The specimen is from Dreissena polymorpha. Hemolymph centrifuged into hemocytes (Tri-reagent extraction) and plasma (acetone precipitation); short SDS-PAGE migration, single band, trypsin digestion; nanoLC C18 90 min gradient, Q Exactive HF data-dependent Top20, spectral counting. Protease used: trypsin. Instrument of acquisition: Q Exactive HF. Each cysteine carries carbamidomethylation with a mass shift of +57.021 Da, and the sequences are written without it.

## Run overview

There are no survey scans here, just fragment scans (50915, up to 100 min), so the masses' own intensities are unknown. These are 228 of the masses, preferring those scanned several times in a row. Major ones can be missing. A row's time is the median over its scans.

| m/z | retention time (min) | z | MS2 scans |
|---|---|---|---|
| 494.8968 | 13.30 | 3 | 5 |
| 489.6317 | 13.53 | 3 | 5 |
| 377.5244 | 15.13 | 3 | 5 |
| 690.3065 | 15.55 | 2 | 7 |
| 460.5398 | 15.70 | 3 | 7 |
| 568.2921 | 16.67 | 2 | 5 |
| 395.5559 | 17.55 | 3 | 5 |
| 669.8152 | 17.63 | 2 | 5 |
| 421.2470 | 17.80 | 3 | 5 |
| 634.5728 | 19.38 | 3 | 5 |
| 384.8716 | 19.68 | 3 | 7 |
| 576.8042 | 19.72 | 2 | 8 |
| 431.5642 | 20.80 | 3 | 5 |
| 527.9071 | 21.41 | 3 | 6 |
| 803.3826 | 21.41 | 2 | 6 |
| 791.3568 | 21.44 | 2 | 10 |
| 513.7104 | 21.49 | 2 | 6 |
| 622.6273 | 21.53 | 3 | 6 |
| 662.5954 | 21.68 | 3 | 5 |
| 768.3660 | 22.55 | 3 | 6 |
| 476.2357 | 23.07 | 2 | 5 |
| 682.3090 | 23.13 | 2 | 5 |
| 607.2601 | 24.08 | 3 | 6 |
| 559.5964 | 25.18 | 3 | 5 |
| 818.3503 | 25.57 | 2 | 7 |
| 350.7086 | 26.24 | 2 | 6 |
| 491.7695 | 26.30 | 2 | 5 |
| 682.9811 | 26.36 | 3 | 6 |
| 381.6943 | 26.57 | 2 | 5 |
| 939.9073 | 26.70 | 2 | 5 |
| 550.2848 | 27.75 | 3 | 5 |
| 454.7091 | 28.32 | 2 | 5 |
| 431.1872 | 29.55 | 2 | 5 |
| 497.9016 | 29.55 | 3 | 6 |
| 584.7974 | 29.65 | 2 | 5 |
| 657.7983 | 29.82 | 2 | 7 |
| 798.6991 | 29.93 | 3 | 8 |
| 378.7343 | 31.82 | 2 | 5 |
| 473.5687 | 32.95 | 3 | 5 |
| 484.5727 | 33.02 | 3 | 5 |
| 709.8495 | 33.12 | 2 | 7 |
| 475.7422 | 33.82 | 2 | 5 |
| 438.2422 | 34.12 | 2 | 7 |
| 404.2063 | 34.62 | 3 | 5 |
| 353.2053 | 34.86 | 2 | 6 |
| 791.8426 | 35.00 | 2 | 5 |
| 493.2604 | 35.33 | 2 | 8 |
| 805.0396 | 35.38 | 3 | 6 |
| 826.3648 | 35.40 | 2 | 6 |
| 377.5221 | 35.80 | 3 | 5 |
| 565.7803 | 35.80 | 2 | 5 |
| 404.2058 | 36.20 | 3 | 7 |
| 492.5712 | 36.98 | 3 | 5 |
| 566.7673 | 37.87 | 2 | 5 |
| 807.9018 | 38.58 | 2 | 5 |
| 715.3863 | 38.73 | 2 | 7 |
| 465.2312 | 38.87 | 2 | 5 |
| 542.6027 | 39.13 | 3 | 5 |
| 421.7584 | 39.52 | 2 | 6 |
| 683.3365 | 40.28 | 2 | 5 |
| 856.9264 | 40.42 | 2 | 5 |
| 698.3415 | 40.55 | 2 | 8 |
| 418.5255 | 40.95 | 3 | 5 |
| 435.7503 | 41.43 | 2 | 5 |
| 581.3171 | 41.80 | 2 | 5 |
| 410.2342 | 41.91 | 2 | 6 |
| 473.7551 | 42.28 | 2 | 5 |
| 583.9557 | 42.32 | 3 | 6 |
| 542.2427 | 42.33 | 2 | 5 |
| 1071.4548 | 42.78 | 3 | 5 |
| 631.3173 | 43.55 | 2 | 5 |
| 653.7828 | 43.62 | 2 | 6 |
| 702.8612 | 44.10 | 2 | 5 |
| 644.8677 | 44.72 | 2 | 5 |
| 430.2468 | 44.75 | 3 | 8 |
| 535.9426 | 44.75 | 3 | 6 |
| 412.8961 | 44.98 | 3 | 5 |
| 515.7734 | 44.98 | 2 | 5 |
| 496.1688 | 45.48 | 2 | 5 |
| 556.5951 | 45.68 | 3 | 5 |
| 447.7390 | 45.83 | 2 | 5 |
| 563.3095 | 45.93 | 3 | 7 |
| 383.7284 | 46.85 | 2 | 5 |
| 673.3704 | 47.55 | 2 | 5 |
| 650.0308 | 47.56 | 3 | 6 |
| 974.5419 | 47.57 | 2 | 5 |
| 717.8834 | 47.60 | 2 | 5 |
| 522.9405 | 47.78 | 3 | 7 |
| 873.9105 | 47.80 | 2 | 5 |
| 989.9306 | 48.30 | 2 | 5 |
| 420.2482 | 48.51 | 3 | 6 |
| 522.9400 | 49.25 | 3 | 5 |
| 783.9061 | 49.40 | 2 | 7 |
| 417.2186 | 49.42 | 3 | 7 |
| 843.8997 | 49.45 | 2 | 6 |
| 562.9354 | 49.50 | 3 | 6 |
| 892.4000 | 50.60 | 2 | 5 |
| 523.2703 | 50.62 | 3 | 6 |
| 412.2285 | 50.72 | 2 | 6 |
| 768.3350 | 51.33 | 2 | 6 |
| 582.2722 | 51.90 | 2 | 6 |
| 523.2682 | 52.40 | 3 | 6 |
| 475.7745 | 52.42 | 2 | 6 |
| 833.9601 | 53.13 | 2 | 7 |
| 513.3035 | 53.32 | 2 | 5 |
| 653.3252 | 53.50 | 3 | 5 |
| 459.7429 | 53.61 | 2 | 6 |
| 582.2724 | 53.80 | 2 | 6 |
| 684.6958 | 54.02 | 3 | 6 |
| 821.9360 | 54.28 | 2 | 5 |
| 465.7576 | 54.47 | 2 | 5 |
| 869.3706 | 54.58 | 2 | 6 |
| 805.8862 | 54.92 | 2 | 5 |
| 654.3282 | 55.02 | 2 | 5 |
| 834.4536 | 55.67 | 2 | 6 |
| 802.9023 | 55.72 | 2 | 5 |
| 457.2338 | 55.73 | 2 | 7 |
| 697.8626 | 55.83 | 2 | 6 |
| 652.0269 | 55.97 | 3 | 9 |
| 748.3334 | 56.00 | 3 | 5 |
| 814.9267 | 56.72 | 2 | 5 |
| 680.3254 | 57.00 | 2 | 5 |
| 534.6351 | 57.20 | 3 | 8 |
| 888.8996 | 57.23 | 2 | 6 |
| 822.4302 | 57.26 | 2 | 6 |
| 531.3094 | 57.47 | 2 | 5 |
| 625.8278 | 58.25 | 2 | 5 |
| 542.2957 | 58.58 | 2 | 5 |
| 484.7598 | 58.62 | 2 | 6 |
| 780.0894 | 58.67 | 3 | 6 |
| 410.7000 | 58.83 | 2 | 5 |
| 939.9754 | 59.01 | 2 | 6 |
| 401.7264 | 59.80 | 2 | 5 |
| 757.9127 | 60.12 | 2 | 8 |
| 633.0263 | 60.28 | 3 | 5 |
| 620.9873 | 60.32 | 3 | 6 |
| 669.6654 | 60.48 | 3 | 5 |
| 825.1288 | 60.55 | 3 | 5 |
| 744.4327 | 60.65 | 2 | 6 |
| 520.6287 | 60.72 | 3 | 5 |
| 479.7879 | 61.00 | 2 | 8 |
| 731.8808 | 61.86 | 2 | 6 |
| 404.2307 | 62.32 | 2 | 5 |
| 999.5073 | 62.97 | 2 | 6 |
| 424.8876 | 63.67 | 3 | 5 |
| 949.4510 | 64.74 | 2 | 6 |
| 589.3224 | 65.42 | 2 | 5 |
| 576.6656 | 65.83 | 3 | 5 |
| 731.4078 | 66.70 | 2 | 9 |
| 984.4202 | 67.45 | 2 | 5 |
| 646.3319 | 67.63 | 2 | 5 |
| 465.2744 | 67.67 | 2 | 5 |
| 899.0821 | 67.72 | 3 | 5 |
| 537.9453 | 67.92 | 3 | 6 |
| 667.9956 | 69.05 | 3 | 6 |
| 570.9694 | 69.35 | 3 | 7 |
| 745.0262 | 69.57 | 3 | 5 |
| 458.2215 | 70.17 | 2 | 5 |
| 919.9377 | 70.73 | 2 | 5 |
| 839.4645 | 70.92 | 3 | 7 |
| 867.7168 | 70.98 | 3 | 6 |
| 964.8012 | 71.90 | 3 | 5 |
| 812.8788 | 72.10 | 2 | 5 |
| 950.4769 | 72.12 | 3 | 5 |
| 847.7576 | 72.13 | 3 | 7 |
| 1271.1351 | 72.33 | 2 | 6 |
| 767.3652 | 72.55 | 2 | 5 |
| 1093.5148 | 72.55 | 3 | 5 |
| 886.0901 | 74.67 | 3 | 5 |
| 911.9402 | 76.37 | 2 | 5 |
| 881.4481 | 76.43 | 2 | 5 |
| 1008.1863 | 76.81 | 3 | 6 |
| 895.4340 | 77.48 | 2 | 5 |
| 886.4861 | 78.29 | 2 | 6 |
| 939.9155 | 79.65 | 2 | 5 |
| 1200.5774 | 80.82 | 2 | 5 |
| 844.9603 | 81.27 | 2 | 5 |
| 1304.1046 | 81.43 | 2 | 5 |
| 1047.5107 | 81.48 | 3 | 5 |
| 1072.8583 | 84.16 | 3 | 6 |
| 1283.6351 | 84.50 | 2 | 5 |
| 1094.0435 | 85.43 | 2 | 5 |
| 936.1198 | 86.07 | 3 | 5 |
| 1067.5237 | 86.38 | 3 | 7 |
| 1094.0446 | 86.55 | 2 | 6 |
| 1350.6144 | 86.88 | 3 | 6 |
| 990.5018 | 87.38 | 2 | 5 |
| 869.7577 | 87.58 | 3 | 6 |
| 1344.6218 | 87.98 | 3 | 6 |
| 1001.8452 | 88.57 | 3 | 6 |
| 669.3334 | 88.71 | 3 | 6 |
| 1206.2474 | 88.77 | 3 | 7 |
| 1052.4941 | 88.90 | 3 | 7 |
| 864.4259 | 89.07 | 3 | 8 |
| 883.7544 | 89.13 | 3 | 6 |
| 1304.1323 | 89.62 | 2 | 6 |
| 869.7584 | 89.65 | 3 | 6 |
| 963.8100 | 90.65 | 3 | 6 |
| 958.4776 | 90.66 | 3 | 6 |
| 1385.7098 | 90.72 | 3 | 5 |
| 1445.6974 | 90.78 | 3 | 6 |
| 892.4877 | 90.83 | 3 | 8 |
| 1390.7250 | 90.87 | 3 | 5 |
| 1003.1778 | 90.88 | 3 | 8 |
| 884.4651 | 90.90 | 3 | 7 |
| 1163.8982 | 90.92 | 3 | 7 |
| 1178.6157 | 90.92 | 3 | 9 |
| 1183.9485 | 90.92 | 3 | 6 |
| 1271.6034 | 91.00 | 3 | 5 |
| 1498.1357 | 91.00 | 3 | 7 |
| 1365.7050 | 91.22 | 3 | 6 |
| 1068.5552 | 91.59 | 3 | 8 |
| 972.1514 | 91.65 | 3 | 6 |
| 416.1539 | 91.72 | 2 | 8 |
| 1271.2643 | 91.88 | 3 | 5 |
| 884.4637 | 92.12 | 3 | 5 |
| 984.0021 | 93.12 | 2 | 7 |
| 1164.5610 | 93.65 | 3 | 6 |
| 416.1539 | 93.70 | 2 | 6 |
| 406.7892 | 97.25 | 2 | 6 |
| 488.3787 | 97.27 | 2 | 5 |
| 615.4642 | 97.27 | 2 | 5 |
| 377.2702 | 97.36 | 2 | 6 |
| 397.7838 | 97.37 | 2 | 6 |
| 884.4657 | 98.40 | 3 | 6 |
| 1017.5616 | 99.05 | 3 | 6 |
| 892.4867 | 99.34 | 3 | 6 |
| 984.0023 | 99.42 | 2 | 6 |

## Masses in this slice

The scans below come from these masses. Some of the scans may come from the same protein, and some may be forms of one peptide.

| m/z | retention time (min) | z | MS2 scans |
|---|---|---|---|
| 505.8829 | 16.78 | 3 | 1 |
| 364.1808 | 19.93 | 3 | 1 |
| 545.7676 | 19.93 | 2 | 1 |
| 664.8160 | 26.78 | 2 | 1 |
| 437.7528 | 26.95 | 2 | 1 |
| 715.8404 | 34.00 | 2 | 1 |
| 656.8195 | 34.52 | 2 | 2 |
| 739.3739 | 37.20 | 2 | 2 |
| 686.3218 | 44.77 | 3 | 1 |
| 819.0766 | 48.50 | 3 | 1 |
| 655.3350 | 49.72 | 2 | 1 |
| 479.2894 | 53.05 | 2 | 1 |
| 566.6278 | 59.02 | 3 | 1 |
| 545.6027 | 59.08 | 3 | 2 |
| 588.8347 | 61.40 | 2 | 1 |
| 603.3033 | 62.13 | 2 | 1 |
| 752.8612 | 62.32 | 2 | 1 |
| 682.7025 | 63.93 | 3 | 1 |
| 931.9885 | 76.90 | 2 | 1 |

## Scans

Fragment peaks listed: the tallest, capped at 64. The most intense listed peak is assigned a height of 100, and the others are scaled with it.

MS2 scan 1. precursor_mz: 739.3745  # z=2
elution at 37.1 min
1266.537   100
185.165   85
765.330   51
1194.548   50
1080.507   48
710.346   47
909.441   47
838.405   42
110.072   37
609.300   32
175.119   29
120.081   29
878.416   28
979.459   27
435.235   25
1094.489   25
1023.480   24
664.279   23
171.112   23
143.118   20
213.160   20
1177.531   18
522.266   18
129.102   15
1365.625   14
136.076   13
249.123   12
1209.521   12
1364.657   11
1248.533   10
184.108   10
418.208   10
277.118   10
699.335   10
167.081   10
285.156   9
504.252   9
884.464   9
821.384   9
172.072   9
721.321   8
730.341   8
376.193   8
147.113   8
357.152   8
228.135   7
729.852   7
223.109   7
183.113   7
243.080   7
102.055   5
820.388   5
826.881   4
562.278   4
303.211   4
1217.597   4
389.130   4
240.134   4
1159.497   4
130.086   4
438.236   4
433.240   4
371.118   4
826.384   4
Rank 1: IGINGNAQTSSPYR (confidence 0.99)
Protein: VWFD domain-containing protein (DPMN_085264, A0A9D3YFR2)
Peak assignments:
136.08,immonium Y
143.12,a2
171.11,b2
172.07,internal NG
175.12,y1
228.14,internal IN
285.16,internal GIN
357.15,internal NGNA
418.21,y3-NH3
435.24,y3
438.24,b5-NH3
504.25,y4-H2O
522.27,y4
609.30,y5
710.35,y6
820.39,y7-H2O
821.38,y7-NH3
838.41,y7
909.44,y8
1023.48,y9
1080.51,y10
1177.53,y11-NH3
1194.55,y11
1364.66,y13

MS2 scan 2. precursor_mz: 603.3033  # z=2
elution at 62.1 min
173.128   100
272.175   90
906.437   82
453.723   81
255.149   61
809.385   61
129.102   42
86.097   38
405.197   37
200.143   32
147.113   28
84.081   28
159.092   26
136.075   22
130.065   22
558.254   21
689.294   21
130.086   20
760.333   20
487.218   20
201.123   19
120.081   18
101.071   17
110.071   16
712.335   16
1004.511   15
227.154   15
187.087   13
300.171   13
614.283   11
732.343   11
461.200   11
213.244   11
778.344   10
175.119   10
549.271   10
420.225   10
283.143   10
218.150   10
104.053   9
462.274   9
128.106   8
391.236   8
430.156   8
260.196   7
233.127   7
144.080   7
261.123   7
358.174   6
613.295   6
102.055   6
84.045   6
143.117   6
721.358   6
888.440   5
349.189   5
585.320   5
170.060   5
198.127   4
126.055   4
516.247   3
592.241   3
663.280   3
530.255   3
Rank 1: WLPPYEAMAK (confidence 0.99)
Protein: VWFD domain-containing protein (DPMN_085264, A0A9D3YFR2)
Peak assignments:
84.05,immonium E-H2O
84.08,immonium K-NH3
86.10,immonium L/I
102.06,immonium E
104.05,immonium M
129.10,y1-H2O
130.09,y1-NH3
136.08,immonium Y
147.11,y1
159.09,immonium W
201.12,y2-NH3
218.15,y2
233.13,internal PY-CO
261.12,internal PY
272.18,a2
300.17,b2
349.19,y3
358.17,internal PPY
405.20,y7++
420.23,y4
453.72,y8++
461.20,internal PYEA
487.22,internal PPYE
549.27,y5
558.25,internal PPYEA
592.24,internal PYEAM
663.28,internal PYEAMA
689.29,internal PPYEAM
712.34,y6
809.39,y7
906.44,y8

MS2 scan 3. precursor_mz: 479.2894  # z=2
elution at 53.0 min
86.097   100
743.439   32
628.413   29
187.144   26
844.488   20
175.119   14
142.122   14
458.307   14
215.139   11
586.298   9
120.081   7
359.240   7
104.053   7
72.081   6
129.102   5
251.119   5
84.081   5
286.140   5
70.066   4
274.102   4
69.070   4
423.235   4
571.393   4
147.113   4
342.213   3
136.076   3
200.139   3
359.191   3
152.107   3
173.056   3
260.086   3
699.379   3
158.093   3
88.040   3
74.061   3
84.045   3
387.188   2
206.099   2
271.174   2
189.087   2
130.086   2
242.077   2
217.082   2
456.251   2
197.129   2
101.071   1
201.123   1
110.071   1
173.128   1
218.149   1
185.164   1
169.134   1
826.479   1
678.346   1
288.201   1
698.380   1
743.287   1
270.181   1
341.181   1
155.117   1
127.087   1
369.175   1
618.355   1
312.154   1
Rank 1: ITDGLVALR (confidence 0.99)
Protein: VWFD domain-containing protein (DPMN_085264, A0A9D3YFR2)
Peak assignments:
72.08,immonium V
74.06,immonium T
86.10,immonium L/I
88.04,immonium D
158.09,y1-NH3
173.06,internal DG
175.12,y1
187.14,a2
189.09,internal TD-CO
197.13,b2-H2O
215.14,b2
217.08,internal TD
270.18,internal GLV
271.17,y2-NH3
274.10,internal TDG
286.14,internal DGL
288.20,y2
312.15,b3-H2O
342.21,y3-NH3
359.19,a4
359.24,y3
369.18,b4-H2O
387.19,b4
458.31,y4
571.39,y5
628.41,y6
743.44,y7
826.48,y8-H2O
844.49,y8

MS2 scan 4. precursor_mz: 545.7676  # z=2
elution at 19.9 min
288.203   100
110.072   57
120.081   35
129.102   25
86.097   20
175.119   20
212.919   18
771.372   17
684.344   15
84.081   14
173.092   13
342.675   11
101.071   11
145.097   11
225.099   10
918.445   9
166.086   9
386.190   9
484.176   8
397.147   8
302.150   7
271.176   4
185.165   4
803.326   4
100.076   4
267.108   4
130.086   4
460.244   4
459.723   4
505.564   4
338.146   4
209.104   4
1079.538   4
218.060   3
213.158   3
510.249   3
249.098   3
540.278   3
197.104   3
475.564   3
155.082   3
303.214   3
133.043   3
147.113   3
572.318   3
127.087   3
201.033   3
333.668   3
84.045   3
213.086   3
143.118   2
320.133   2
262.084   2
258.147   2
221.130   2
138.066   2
Rank 1: ATFSHSGDIR (confidence 0.99)
Protein: VWFD domain-containing protein (DPMN_085264, A0A9D3YFR2)
Peak assignments:
86.10,immonium L/I
110.07,immonium H
120.08,immonium F
145.10,a2
155.08,b2-H2O
173.09,b2
175.12,y1
197.10,internal SH-CO
225.10,internal SH
271.18,y2-NH3
288.20,y2
302.15,b3-H2O
333.67,y6-H2O++
342.68,y6++
386.19,y7++
397.15,internal HSGD
459.72,y8++
460.24,y4
510.25,y9++
684.34,y6
771.37,y7
803.33,b8
918.45,y8

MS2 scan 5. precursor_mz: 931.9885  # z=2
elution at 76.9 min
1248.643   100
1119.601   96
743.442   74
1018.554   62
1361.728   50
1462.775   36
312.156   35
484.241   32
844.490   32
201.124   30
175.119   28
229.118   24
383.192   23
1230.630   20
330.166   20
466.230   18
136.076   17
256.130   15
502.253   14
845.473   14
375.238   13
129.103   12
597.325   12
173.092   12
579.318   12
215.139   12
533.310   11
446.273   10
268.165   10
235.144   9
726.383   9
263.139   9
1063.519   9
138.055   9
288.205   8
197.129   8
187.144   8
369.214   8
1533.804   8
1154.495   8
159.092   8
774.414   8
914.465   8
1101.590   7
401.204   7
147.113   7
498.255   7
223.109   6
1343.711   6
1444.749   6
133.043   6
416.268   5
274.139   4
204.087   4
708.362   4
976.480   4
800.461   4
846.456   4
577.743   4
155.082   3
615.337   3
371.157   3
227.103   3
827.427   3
Rank 1: DLTATLETSSTPISAS[Formyl]LK (confidence 0.45); alternatively DLTATLETSSTPIS[Formyl]ASLK (confidence 0.40); alternatively none of these (confidence 0.15)
Protein: VWFD domain-containing protein (DPMN_085264, A0A9D3YFR2)
Peak assignments (first sequence):
129.10,y1-H2O
147.11,y1
155.08,internal TA-H2O
173.09,internal TA
187.14,internal LT-CO
197.13,internal LT-H2O
201.12,a2
215.14,internal LT
229.12,b2
256.13,internal TAT-H2O
274.14,internal TAT
312.16,b3-H2O
330.17,b3
369.21,internal PISA
383.19,b4-H2O
401.20,b4
484.24,b5-H2O
502.25,b5
597.33,b6-H2O
615.34,b6
726.38,b7-H2O
743.44,y7
827.43,b8-H2O
844.49,y8
914.47,y9-NH3
1018.55,y10
1101.59,y11-H2O
1119.60,y11
1230.63,y12-H2O
1248.64,y12
1343.71,y13-H2O
1361.73,y13
1444.75,y14-H2O
1462.78,y14
1533.80,y15

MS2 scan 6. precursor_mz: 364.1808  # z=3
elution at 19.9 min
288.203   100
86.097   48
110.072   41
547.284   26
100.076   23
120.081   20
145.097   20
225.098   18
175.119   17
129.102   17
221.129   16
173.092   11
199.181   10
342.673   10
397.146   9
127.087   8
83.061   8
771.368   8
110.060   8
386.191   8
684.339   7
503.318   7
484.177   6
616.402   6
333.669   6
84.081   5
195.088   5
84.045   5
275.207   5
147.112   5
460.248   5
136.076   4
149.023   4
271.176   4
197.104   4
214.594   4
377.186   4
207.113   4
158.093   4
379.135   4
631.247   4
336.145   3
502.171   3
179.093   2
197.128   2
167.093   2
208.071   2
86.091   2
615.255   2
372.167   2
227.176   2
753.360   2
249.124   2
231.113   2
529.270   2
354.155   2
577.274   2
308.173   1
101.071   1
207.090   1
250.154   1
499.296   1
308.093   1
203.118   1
The same neutral mass as scan 4, at another charge and at about the same time. Recurring here: that scan's b2, y1, y2, y4, y6, y6++, y7 and y7++.
Rank 1: ATFSHSGDIR (confidence 0.99)
Protein: VWFD domain-containing protein (DPMN_085264, A0A9D3YFR2)
Peak assignments:
86.10,immonium L/I
110.07,immonium H
120.08,immonium F
145.10,a2
158.09,y1-NH3
173.09,b2
175.12,y1
197.10,internal SH-CO
207.09,internal SH-H2O
221.13,internal TF-CO
225.10,internal SH
231.11,internal TF-H2O
249.12,internal TF
271.18,y2-NH3
288.20,y2
333.67,y6-H2O++
342.67,y6++
354.16,internal FSH-H2O
372.17,internal FSH
377.19,y7-H2O++
386.19,y7++
397.15,internal HSGD
460.25,y4
529.27,y5-H2O
547.28,y5
684.34,y6
753.36,y7-H2O
771.37,y7

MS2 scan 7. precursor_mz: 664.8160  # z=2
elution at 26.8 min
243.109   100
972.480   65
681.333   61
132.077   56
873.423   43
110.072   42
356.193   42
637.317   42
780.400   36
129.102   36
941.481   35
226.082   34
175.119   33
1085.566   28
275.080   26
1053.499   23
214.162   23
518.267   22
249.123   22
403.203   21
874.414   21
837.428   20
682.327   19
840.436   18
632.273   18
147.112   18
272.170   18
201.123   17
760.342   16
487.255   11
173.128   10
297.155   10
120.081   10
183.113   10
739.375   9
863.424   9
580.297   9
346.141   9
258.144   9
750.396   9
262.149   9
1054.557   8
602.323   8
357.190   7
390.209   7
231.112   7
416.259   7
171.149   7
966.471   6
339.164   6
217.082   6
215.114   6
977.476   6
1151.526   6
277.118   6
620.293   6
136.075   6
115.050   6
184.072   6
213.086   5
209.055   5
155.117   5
Rank 1: LSSNM[Oxidation]VYQQSR (confidence 0.99)
Protein: VWFD domain-containing protein (DPMN_085264, A0A9D3YFR2)
Peak assignments:
136.08,immonium Y
173.13,a2
175.12,y1
183.11,b2-H2O
201.12,b2
262.15,y2
390.21,y3
518.27,y4
681.33,y5
780.40,y6
977.48,y8-CH4SO
Further peaks fit a co-eluting peptide: NQIVIQNDNNR, 2+, precursor 664.34. Ions: b2 243.11, b3 356.19, y3 403.20, y5 632.27, y8 972.48, y9 1085.57

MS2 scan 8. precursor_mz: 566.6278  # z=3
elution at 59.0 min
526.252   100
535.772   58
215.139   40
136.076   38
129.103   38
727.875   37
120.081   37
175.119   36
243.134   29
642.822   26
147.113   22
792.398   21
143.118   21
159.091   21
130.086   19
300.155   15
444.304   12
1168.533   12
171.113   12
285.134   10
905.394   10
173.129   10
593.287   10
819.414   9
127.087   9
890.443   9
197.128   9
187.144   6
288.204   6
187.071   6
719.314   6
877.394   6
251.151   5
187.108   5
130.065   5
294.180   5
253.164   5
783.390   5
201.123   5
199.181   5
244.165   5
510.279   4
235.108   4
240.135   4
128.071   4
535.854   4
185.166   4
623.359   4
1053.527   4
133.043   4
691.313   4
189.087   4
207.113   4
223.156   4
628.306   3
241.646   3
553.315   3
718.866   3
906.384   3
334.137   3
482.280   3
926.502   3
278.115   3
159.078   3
Rank 1: IEGIVDYANYDLRR via the M+1 peak (confidence 0.99)
Protein: VWFD domain-containing protein (DPMN_085264, A0A9D3YFR2)
Peak assignments:
136.08,immonium Y
143.12,internal GI-CO
159.08,internal EG-CO
171.11,internal GI
175.12,y1
187.07,internal EG
207.11,internal YA-CO
215.14,a2
235.11,internal YA
243.13,b2
278.12,internal NY
300.16,b3
444.30,y3
535.77,y8++
593.29,y9++
642.82,y10++
718.87,y12-H2O++
727.88,y12++
783.39,y13-H2O++
792.40,y13++
819.41,y6-NH3
890.44,y7-NH3
1168.53,y9-NH3

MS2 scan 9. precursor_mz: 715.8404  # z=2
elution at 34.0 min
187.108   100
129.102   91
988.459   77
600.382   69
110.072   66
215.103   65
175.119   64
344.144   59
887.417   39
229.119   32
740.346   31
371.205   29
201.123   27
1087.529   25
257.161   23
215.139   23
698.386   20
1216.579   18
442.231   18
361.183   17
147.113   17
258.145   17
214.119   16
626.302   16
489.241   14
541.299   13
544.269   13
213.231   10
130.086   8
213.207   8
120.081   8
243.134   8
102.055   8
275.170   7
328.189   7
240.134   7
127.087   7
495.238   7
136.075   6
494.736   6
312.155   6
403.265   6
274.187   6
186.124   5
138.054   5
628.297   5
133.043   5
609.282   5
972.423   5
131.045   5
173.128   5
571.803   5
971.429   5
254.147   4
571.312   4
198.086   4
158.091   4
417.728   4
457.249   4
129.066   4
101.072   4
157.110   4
Rank 1: DVEVTFNHQGER (confidence 0.99)
Protein: VWFD domain-containing protein (DPMN_085264, A0A9D3YFR2)
Peak assignments:
101.07,immonium Q
102.06,immonium E
110.07,immonium H
120.08,immonium F
157.11,y1-H2O
158.09,y1-NH3
173.13,internal VT-CO
175.12,y1
187.11,a2
201.12,internal VT
215.10,b2
229.12,internal VE
328.19,internal VEV
344.14,b3
361.18,y3
489.24,y4
494.74,y8++
495.24,y8++ isotope
544.27,b5
609.28,y5-NH3
626.30,y5
740.35,y6
887.42,y7
971.43,y8-NH3
988.46,y8
1087.53,y9
1216.58,y10

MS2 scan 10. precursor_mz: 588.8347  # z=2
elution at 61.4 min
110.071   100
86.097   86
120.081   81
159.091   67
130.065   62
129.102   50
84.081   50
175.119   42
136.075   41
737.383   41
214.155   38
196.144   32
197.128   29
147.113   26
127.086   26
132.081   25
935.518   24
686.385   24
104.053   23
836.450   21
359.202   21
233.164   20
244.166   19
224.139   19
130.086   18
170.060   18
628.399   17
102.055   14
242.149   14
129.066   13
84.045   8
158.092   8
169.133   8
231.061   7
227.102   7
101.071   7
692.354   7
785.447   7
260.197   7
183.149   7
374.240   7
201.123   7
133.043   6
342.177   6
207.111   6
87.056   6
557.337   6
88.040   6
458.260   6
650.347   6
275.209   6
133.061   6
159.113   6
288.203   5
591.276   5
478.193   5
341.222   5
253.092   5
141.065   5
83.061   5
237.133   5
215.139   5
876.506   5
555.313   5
Rank 1: QIVVSFENIK (confidence 0.99)
Protein: VWFD domain-containing protein (DPMN_085264, A0A9D3YFR2)
Peak assignments:
84.05,immonium E-H2O
84.08,immonium K-NH3
86.10,immonium L/I
87.06,immonium N
101.07,a1
102.06,immonium E
120.08,immonium F
129.10,y1-H2O
130.09,y1-NH3
147.11,y1
214.16,a2
224.14,b2-H2O
242.15,b2
260.20,y2
341.22,b3
374.24,y3
478.19,internal SFEN
650.35,y5
737.38,y6
836.45,y7
935.52,y8

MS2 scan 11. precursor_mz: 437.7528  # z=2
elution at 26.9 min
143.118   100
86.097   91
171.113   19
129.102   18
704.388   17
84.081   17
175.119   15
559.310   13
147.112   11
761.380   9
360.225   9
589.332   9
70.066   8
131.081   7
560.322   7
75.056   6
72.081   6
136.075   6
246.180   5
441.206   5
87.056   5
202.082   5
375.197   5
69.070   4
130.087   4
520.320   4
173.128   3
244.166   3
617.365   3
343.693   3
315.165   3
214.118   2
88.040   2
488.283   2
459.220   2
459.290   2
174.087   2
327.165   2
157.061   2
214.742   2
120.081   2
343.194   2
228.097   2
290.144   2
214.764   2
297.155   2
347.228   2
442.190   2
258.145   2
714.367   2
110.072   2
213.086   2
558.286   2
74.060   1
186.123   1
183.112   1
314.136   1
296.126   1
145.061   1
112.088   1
Rank 1: GISGTVNVK (confidence 0.99)
Protein: a variant or close relative of VWFD domain-containing protein (DPMN_085264, A0A9D3YFR2)
Peak assignments:
72.08,immonium V
74.06,immonium T
84.08,immonium K-NH3
86.10,immonium L/I
87.06,immonium N
129.10,y1-H2O
130.09,y1-NH3
143.12,a2
145.06,internal SG
147.11,y1
171.11,b2
186.12,internal VN-CO
214.12,internal VN
246.18,y2
258.15,b3
297.16,b4-H2O
315.17,b4
343.19,y3-NH3
343.69,y7-H2O++
360.23,y3
459.29,y4
617.37,y6
704.39,y7
Further peaks fit a co-eluting peptide: IGDTIAER, 2+, precursor 437.74. Ions: y1 175.12, y3 375.20, y4 488.28, y5 589.33, y7 761.38

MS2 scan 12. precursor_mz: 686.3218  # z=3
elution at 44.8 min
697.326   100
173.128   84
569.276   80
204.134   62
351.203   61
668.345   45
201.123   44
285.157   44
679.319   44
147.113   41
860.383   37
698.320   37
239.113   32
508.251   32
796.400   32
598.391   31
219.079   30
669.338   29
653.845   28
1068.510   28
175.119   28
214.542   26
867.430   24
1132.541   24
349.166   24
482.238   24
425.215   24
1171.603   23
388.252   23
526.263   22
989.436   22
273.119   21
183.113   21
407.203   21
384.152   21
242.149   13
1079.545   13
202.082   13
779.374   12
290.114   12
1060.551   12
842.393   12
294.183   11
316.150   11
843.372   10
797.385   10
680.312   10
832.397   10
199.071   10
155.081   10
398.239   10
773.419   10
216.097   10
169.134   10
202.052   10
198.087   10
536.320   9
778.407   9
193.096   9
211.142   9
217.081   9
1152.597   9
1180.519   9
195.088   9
Rank 1: HTSVTNGYESNAQVSMFGK (confidence 0.90)
Protein: VWFD domain-containing protein (DPMN_085264, A0A9D3YFR2)
Peak assignments:
147.11,y1
173.13,internal VT-CO
183.11,internal VT-H2O
198.09,internal TN-H2O
199.07,internal ES-H2O
201.12,internal VT
202.08,internal SN
204.13,y2
216.10,internal TN
217.08,internal ES
219.08,internal SM
239.11,b2
273.12,internal TNG
349.17,b7++
351.20,y3
407.20,b4-H2O
425.22,b4
482.24,y4
508.25,b5-H2O
526.26,b5
569.28,y5
668.35,y6
679.32,b7-H2O
680.31,p-H2O+++
697.33,b7
779.37,y7-NH3
796.40,y7
832.40,a8
843.37,b8-NH3
860.38,b8
867.43,y8
989.44,b9
1068.51,y10
1180.52,y11-NH3

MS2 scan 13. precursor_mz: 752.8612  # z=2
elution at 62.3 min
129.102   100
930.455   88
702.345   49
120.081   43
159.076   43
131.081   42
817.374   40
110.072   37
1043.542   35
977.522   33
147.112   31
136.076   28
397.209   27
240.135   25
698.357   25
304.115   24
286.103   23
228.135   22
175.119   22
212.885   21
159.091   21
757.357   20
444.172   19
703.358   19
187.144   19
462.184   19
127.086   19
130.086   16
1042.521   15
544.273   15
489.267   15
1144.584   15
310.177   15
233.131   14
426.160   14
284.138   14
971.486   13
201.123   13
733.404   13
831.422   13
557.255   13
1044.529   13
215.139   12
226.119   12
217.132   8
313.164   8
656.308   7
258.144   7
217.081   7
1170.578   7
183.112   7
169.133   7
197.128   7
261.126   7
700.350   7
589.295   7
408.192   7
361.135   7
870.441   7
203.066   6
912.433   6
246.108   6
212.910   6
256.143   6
Rank 1: SASDTIIDGTFSYK (confidence 0.99)
Protein: VWFD domain-containing protein (DPMN_085264, A0A9D3YFR2)
Peak assignments:
120.08,immonium F
129.10,y1-H2O
130.09,y1-NH3
131.08,a2
136.08,immonium Y
147.11,y1
159.08,b2
187.14,internal TI-CO
197.13,internal TI-H2O
203.07,internal SD
215.14,internal TI
217.08,internal DT
246.11,b3
286.10,internal SDT-H2O
304.12,internal SDT
310.18,y2
361.14,b4
397.21,y3
444.17,b5-H2O
462.18,b5
544.27,y4
557.26,b6-H2O
700.35,y13-H2O++
702.35,y6
817.37,y7
912.43,y8-H2O
930.46,y8
1043.54,y9
1144.58,y10

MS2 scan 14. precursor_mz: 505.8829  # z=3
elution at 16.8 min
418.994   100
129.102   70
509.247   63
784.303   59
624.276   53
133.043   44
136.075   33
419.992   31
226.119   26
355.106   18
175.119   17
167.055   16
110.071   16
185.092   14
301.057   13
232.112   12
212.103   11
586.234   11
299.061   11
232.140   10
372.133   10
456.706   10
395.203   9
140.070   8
Rank 1: QTCVDKCDGGYGR (confidence 0.75); alternatively none of these (confidence 0.25)
Peak assignments:
133.04,immonium C(cam)
136.08,immonium Y
175.12,y1
212.10,b2-H2O
232.14,y2
372.13,b3-H2O
395.20,y3
456.71,y8++
509.25,y5
586.23,b5-H2O
624.28,y6
784.30,y7

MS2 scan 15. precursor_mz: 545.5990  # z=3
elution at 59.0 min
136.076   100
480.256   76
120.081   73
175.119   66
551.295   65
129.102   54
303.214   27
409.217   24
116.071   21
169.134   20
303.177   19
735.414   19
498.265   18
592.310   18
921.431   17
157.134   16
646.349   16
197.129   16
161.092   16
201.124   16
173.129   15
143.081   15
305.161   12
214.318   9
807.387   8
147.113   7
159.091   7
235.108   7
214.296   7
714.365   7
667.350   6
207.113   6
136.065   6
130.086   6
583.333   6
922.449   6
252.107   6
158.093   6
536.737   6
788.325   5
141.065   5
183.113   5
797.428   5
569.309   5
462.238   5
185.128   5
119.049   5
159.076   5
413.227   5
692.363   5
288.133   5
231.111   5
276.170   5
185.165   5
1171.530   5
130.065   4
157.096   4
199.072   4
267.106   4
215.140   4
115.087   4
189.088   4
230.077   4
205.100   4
Rank 1: STFKDIDNYAASFR (confidence 0.99)
Protein: a variant or close relative of VWFD domain-containing protein (DPMN_085264, A0A9D3YFR2)
Peak assignments:
115.09,internal AA-CO
120.08,immonium F
136.08,immonium Y
141.07,internal AS-H2O
143.08,internal AA
158.09,y1-NH3
159.08,internal AS
161.09,a2
175.12,y1
189.09,b2
207.11,internal YA-CO
230.08,internal DN
235.11,internal YA
276.17,internal FK
305.16,y2-NH3
409.22,y3
480.26,y4
551.30,y5
692.36,b6
714.37,y6
807.39,b7
921.43,b8
1171.53,y10

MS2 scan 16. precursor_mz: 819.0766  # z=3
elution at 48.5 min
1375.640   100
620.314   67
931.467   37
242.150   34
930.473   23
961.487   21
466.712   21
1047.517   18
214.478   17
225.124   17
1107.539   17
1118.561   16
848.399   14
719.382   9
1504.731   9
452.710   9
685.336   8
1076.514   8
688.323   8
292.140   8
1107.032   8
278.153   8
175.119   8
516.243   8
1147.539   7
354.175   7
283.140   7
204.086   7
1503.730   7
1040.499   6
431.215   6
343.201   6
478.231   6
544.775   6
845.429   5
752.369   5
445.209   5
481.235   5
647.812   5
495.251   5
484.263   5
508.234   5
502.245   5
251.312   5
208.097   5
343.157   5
Rank 1: LQTTSAYSVKPMADLYNSHTAR via the M+1 peak (confidence 0.99)
Protein: VWFD domain-containing protein (DPMN_085264, A0A9D3YFR2)
Peak assignments:
175.12,y1
225.12,b2-NH3
242.15,b2
343.20,b3
478.23,internal LYNS
484.26,y4
685.34,y6
688.32,y12++
752.37,y13++
845.43,y15++
848.40,y7
961.49,y8
1047.52,y19-H2O++
1076.51,y9
1107.03,y20++
1107.54,y20++ isotope
1147.54,y10
1375.64,y12
1503.73,y13
1504.73,y13 isotope

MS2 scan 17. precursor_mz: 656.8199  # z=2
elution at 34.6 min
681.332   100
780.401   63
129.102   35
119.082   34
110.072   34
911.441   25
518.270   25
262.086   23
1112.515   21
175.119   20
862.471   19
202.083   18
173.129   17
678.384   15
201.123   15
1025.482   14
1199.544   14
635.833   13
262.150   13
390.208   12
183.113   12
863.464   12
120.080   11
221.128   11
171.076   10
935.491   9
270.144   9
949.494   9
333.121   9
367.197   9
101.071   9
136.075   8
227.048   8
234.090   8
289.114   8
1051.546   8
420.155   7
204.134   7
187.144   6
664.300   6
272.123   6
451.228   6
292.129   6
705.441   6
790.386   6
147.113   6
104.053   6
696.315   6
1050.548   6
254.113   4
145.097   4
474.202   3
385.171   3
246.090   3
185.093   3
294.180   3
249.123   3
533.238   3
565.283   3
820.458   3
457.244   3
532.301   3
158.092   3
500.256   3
Compared with scan 7, the neutral mass is about 15.99 Da lighter. The peaks in common include that scan's b2, y1, y2, y3, y4, y5 and y6.
Rank 1: LSSNMVYQQSR (confidence 0.99)
Protein: VWFD domain-containing protein (DPMN_085264, A0A9D3YFR2)
Peak assignments:
101.07,immonium Q
104.05,immonium M
136.08,immonium Y
158.09,y1-NH3
173.13,a2
175.12,y1
183.11,b2-H2O
201.12,b2
202.08,internal SN
246.09,internal NM
262.15,y2
270.14,b3-H2O
289.11,internal SSN
292.13,internal YQ
333.12,internal SNM
385.17,b4-NH3
390.21,y3
420.16,internal SSNM
500.26,y4-H2O
518.27,y4
533.24,b5
664.30,y5-NH3
681.33,y5
780.40,y6
911.44,y7
1025.48,y8
1112.52,y9
1199.54,y10

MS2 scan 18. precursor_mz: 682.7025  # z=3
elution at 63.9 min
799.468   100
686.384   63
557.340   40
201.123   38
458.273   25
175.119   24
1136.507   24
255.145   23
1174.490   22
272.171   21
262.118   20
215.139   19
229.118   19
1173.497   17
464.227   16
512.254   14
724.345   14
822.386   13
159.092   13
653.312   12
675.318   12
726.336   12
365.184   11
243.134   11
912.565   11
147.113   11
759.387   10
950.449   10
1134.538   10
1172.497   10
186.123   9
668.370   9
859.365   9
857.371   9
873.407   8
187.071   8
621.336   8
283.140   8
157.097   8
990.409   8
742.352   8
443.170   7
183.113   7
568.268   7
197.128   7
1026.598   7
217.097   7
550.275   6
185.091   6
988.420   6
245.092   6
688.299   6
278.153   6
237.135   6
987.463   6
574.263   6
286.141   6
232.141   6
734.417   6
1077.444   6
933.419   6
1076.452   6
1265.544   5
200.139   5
Rank 1: FNGKPTNFNNIIEVSVPR (confidence 0.90)
Protein: VWFD domain-containing protein (DPMN_085264, A0A9D3YFR2)
Peak assignments:
175.12,y1
186.12,y3++
197.13,internal VP
201.12,internal EV-CO
215.14,internal IE-CO
229.12,internal EV
243.13,internal IE
245.09,b2-NH3
255.15,y2-NH3
262.12,b2
272.17,y2
458.27,y4
557.34,y5
574.26,internal PTNFN
668.37,y6-H2O
686.38,y6
742.35,b7-NH3
759.39,b7
799.47,y7
912.57,y8
1026.60,y9
1134.54,b10

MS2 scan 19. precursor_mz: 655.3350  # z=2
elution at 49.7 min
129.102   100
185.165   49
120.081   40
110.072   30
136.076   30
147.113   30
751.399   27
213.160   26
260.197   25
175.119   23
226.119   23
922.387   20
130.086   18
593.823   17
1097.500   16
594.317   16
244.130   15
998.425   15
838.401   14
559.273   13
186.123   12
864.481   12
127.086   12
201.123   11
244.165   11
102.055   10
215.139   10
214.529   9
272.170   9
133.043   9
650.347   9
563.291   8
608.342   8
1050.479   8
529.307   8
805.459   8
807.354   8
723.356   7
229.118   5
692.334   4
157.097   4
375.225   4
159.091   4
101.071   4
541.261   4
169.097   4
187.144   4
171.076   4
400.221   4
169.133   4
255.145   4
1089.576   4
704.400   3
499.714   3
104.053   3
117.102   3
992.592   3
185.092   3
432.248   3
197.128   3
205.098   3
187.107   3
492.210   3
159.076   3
Rank 1: SDDKITGAFDLK (confidence 0.99)
Protein: VWFD domain-containing protein (DPMN_085264, A0A9D3YFR2)
Peak assignments:
120.08,immonium F
129.10,y1-H2O
130.09,y1-NH3
147.11,y1
260.20,y2
375.23,y3
541.26,b5-H2O
559.27,b5
650.35,y6
751.40,y7
864.48,y8
992.59,y9
1050.48,b10

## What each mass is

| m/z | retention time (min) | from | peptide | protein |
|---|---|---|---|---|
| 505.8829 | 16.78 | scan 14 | QTCVDKCDGGYGR (uncertain) | - |
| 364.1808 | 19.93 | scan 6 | ATFSHSGDIR | VWFD domain-containing protein (A0A9D3YFR2) |
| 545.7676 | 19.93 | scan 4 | ATFSHSGDIR | VWFD domain-containing protein (A0A9D3YFR2) |
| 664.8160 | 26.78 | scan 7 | LSSNM[Oxidation]VYQQSR | VWFD domain-containing protein (A0A9D3YFR2) |
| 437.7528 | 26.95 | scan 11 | GISGTVNVK | a variant or close relative of VWFD domain-containing protein (A0A9D3YFR2) |
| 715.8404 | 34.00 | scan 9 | DVEVTFNHQGER | VWFD domain-containing protein (A0A9D3YFR2) |
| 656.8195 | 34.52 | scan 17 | LSSNMVYQQSR | VWFD domain-containing protein (A0A9D3YFR2) |
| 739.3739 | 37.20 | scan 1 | IGINGNAQTSSPYR | VWFD domain-containing protein (A0A9D3YFR2) |
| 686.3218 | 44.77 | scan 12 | HTSVTNGYESNAQVSMFGK | VWFD domain-containing protein (A0A9D3YFR2) |
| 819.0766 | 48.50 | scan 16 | LQTTSAYSVKPMADLYNSHTAR via the M+1 peak | VWFD domain-containing protein (A0A9D3YFR2) |
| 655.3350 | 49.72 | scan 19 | SDDKITGAFDLK | VWFD domain-containing protein (A0A9D3YFR2) |
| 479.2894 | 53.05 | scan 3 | ITDGLVALR | VWFD domain-containing protein (A0A9D3YFR2) |
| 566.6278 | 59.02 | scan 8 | IEGIVDYANYDLRR via the M+1 peak | VWFD domain-containing protein (A0A9D3YFR2) |
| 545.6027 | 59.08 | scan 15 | STFKDIDNYAASFR | a variant or close relative of VWFD domain-containing protein (A0A9D3YFR2) |
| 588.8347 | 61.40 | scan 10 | QIVVSFENIK | VWFD domain-containing protein (A0A9D3YFR2) |
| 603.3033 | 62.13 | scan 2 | WLPPYEAMAK | VWFD domain-containing protein (A0A9D3YFR2) |
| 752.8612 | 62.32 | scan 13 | SASDTIIDGTFSYK | VWFD domain-containing protein (A0A9D3YFR2) |
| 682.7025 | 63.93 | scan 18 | FNGKPTNFNNIIEVSVPR | VWFD domain-containing protein (A0A9D3YFR2) |
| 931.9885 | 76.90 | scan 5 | DLTATLETSSTPISAS[Formyl]LK (site uncertain) | VWFD domain-containing protein (A0A9D3YFR2) |

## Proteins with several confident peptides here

- Scans 1, 2, 3, 4, 5, 6, 7, 8, 9, 10, 11, 12, 13, 15, 16, 17, 18 and 19: 16 peptides of VWFD domain-containing protein (DPMN_085264, A0A9D3YFR2) or of its close relatives.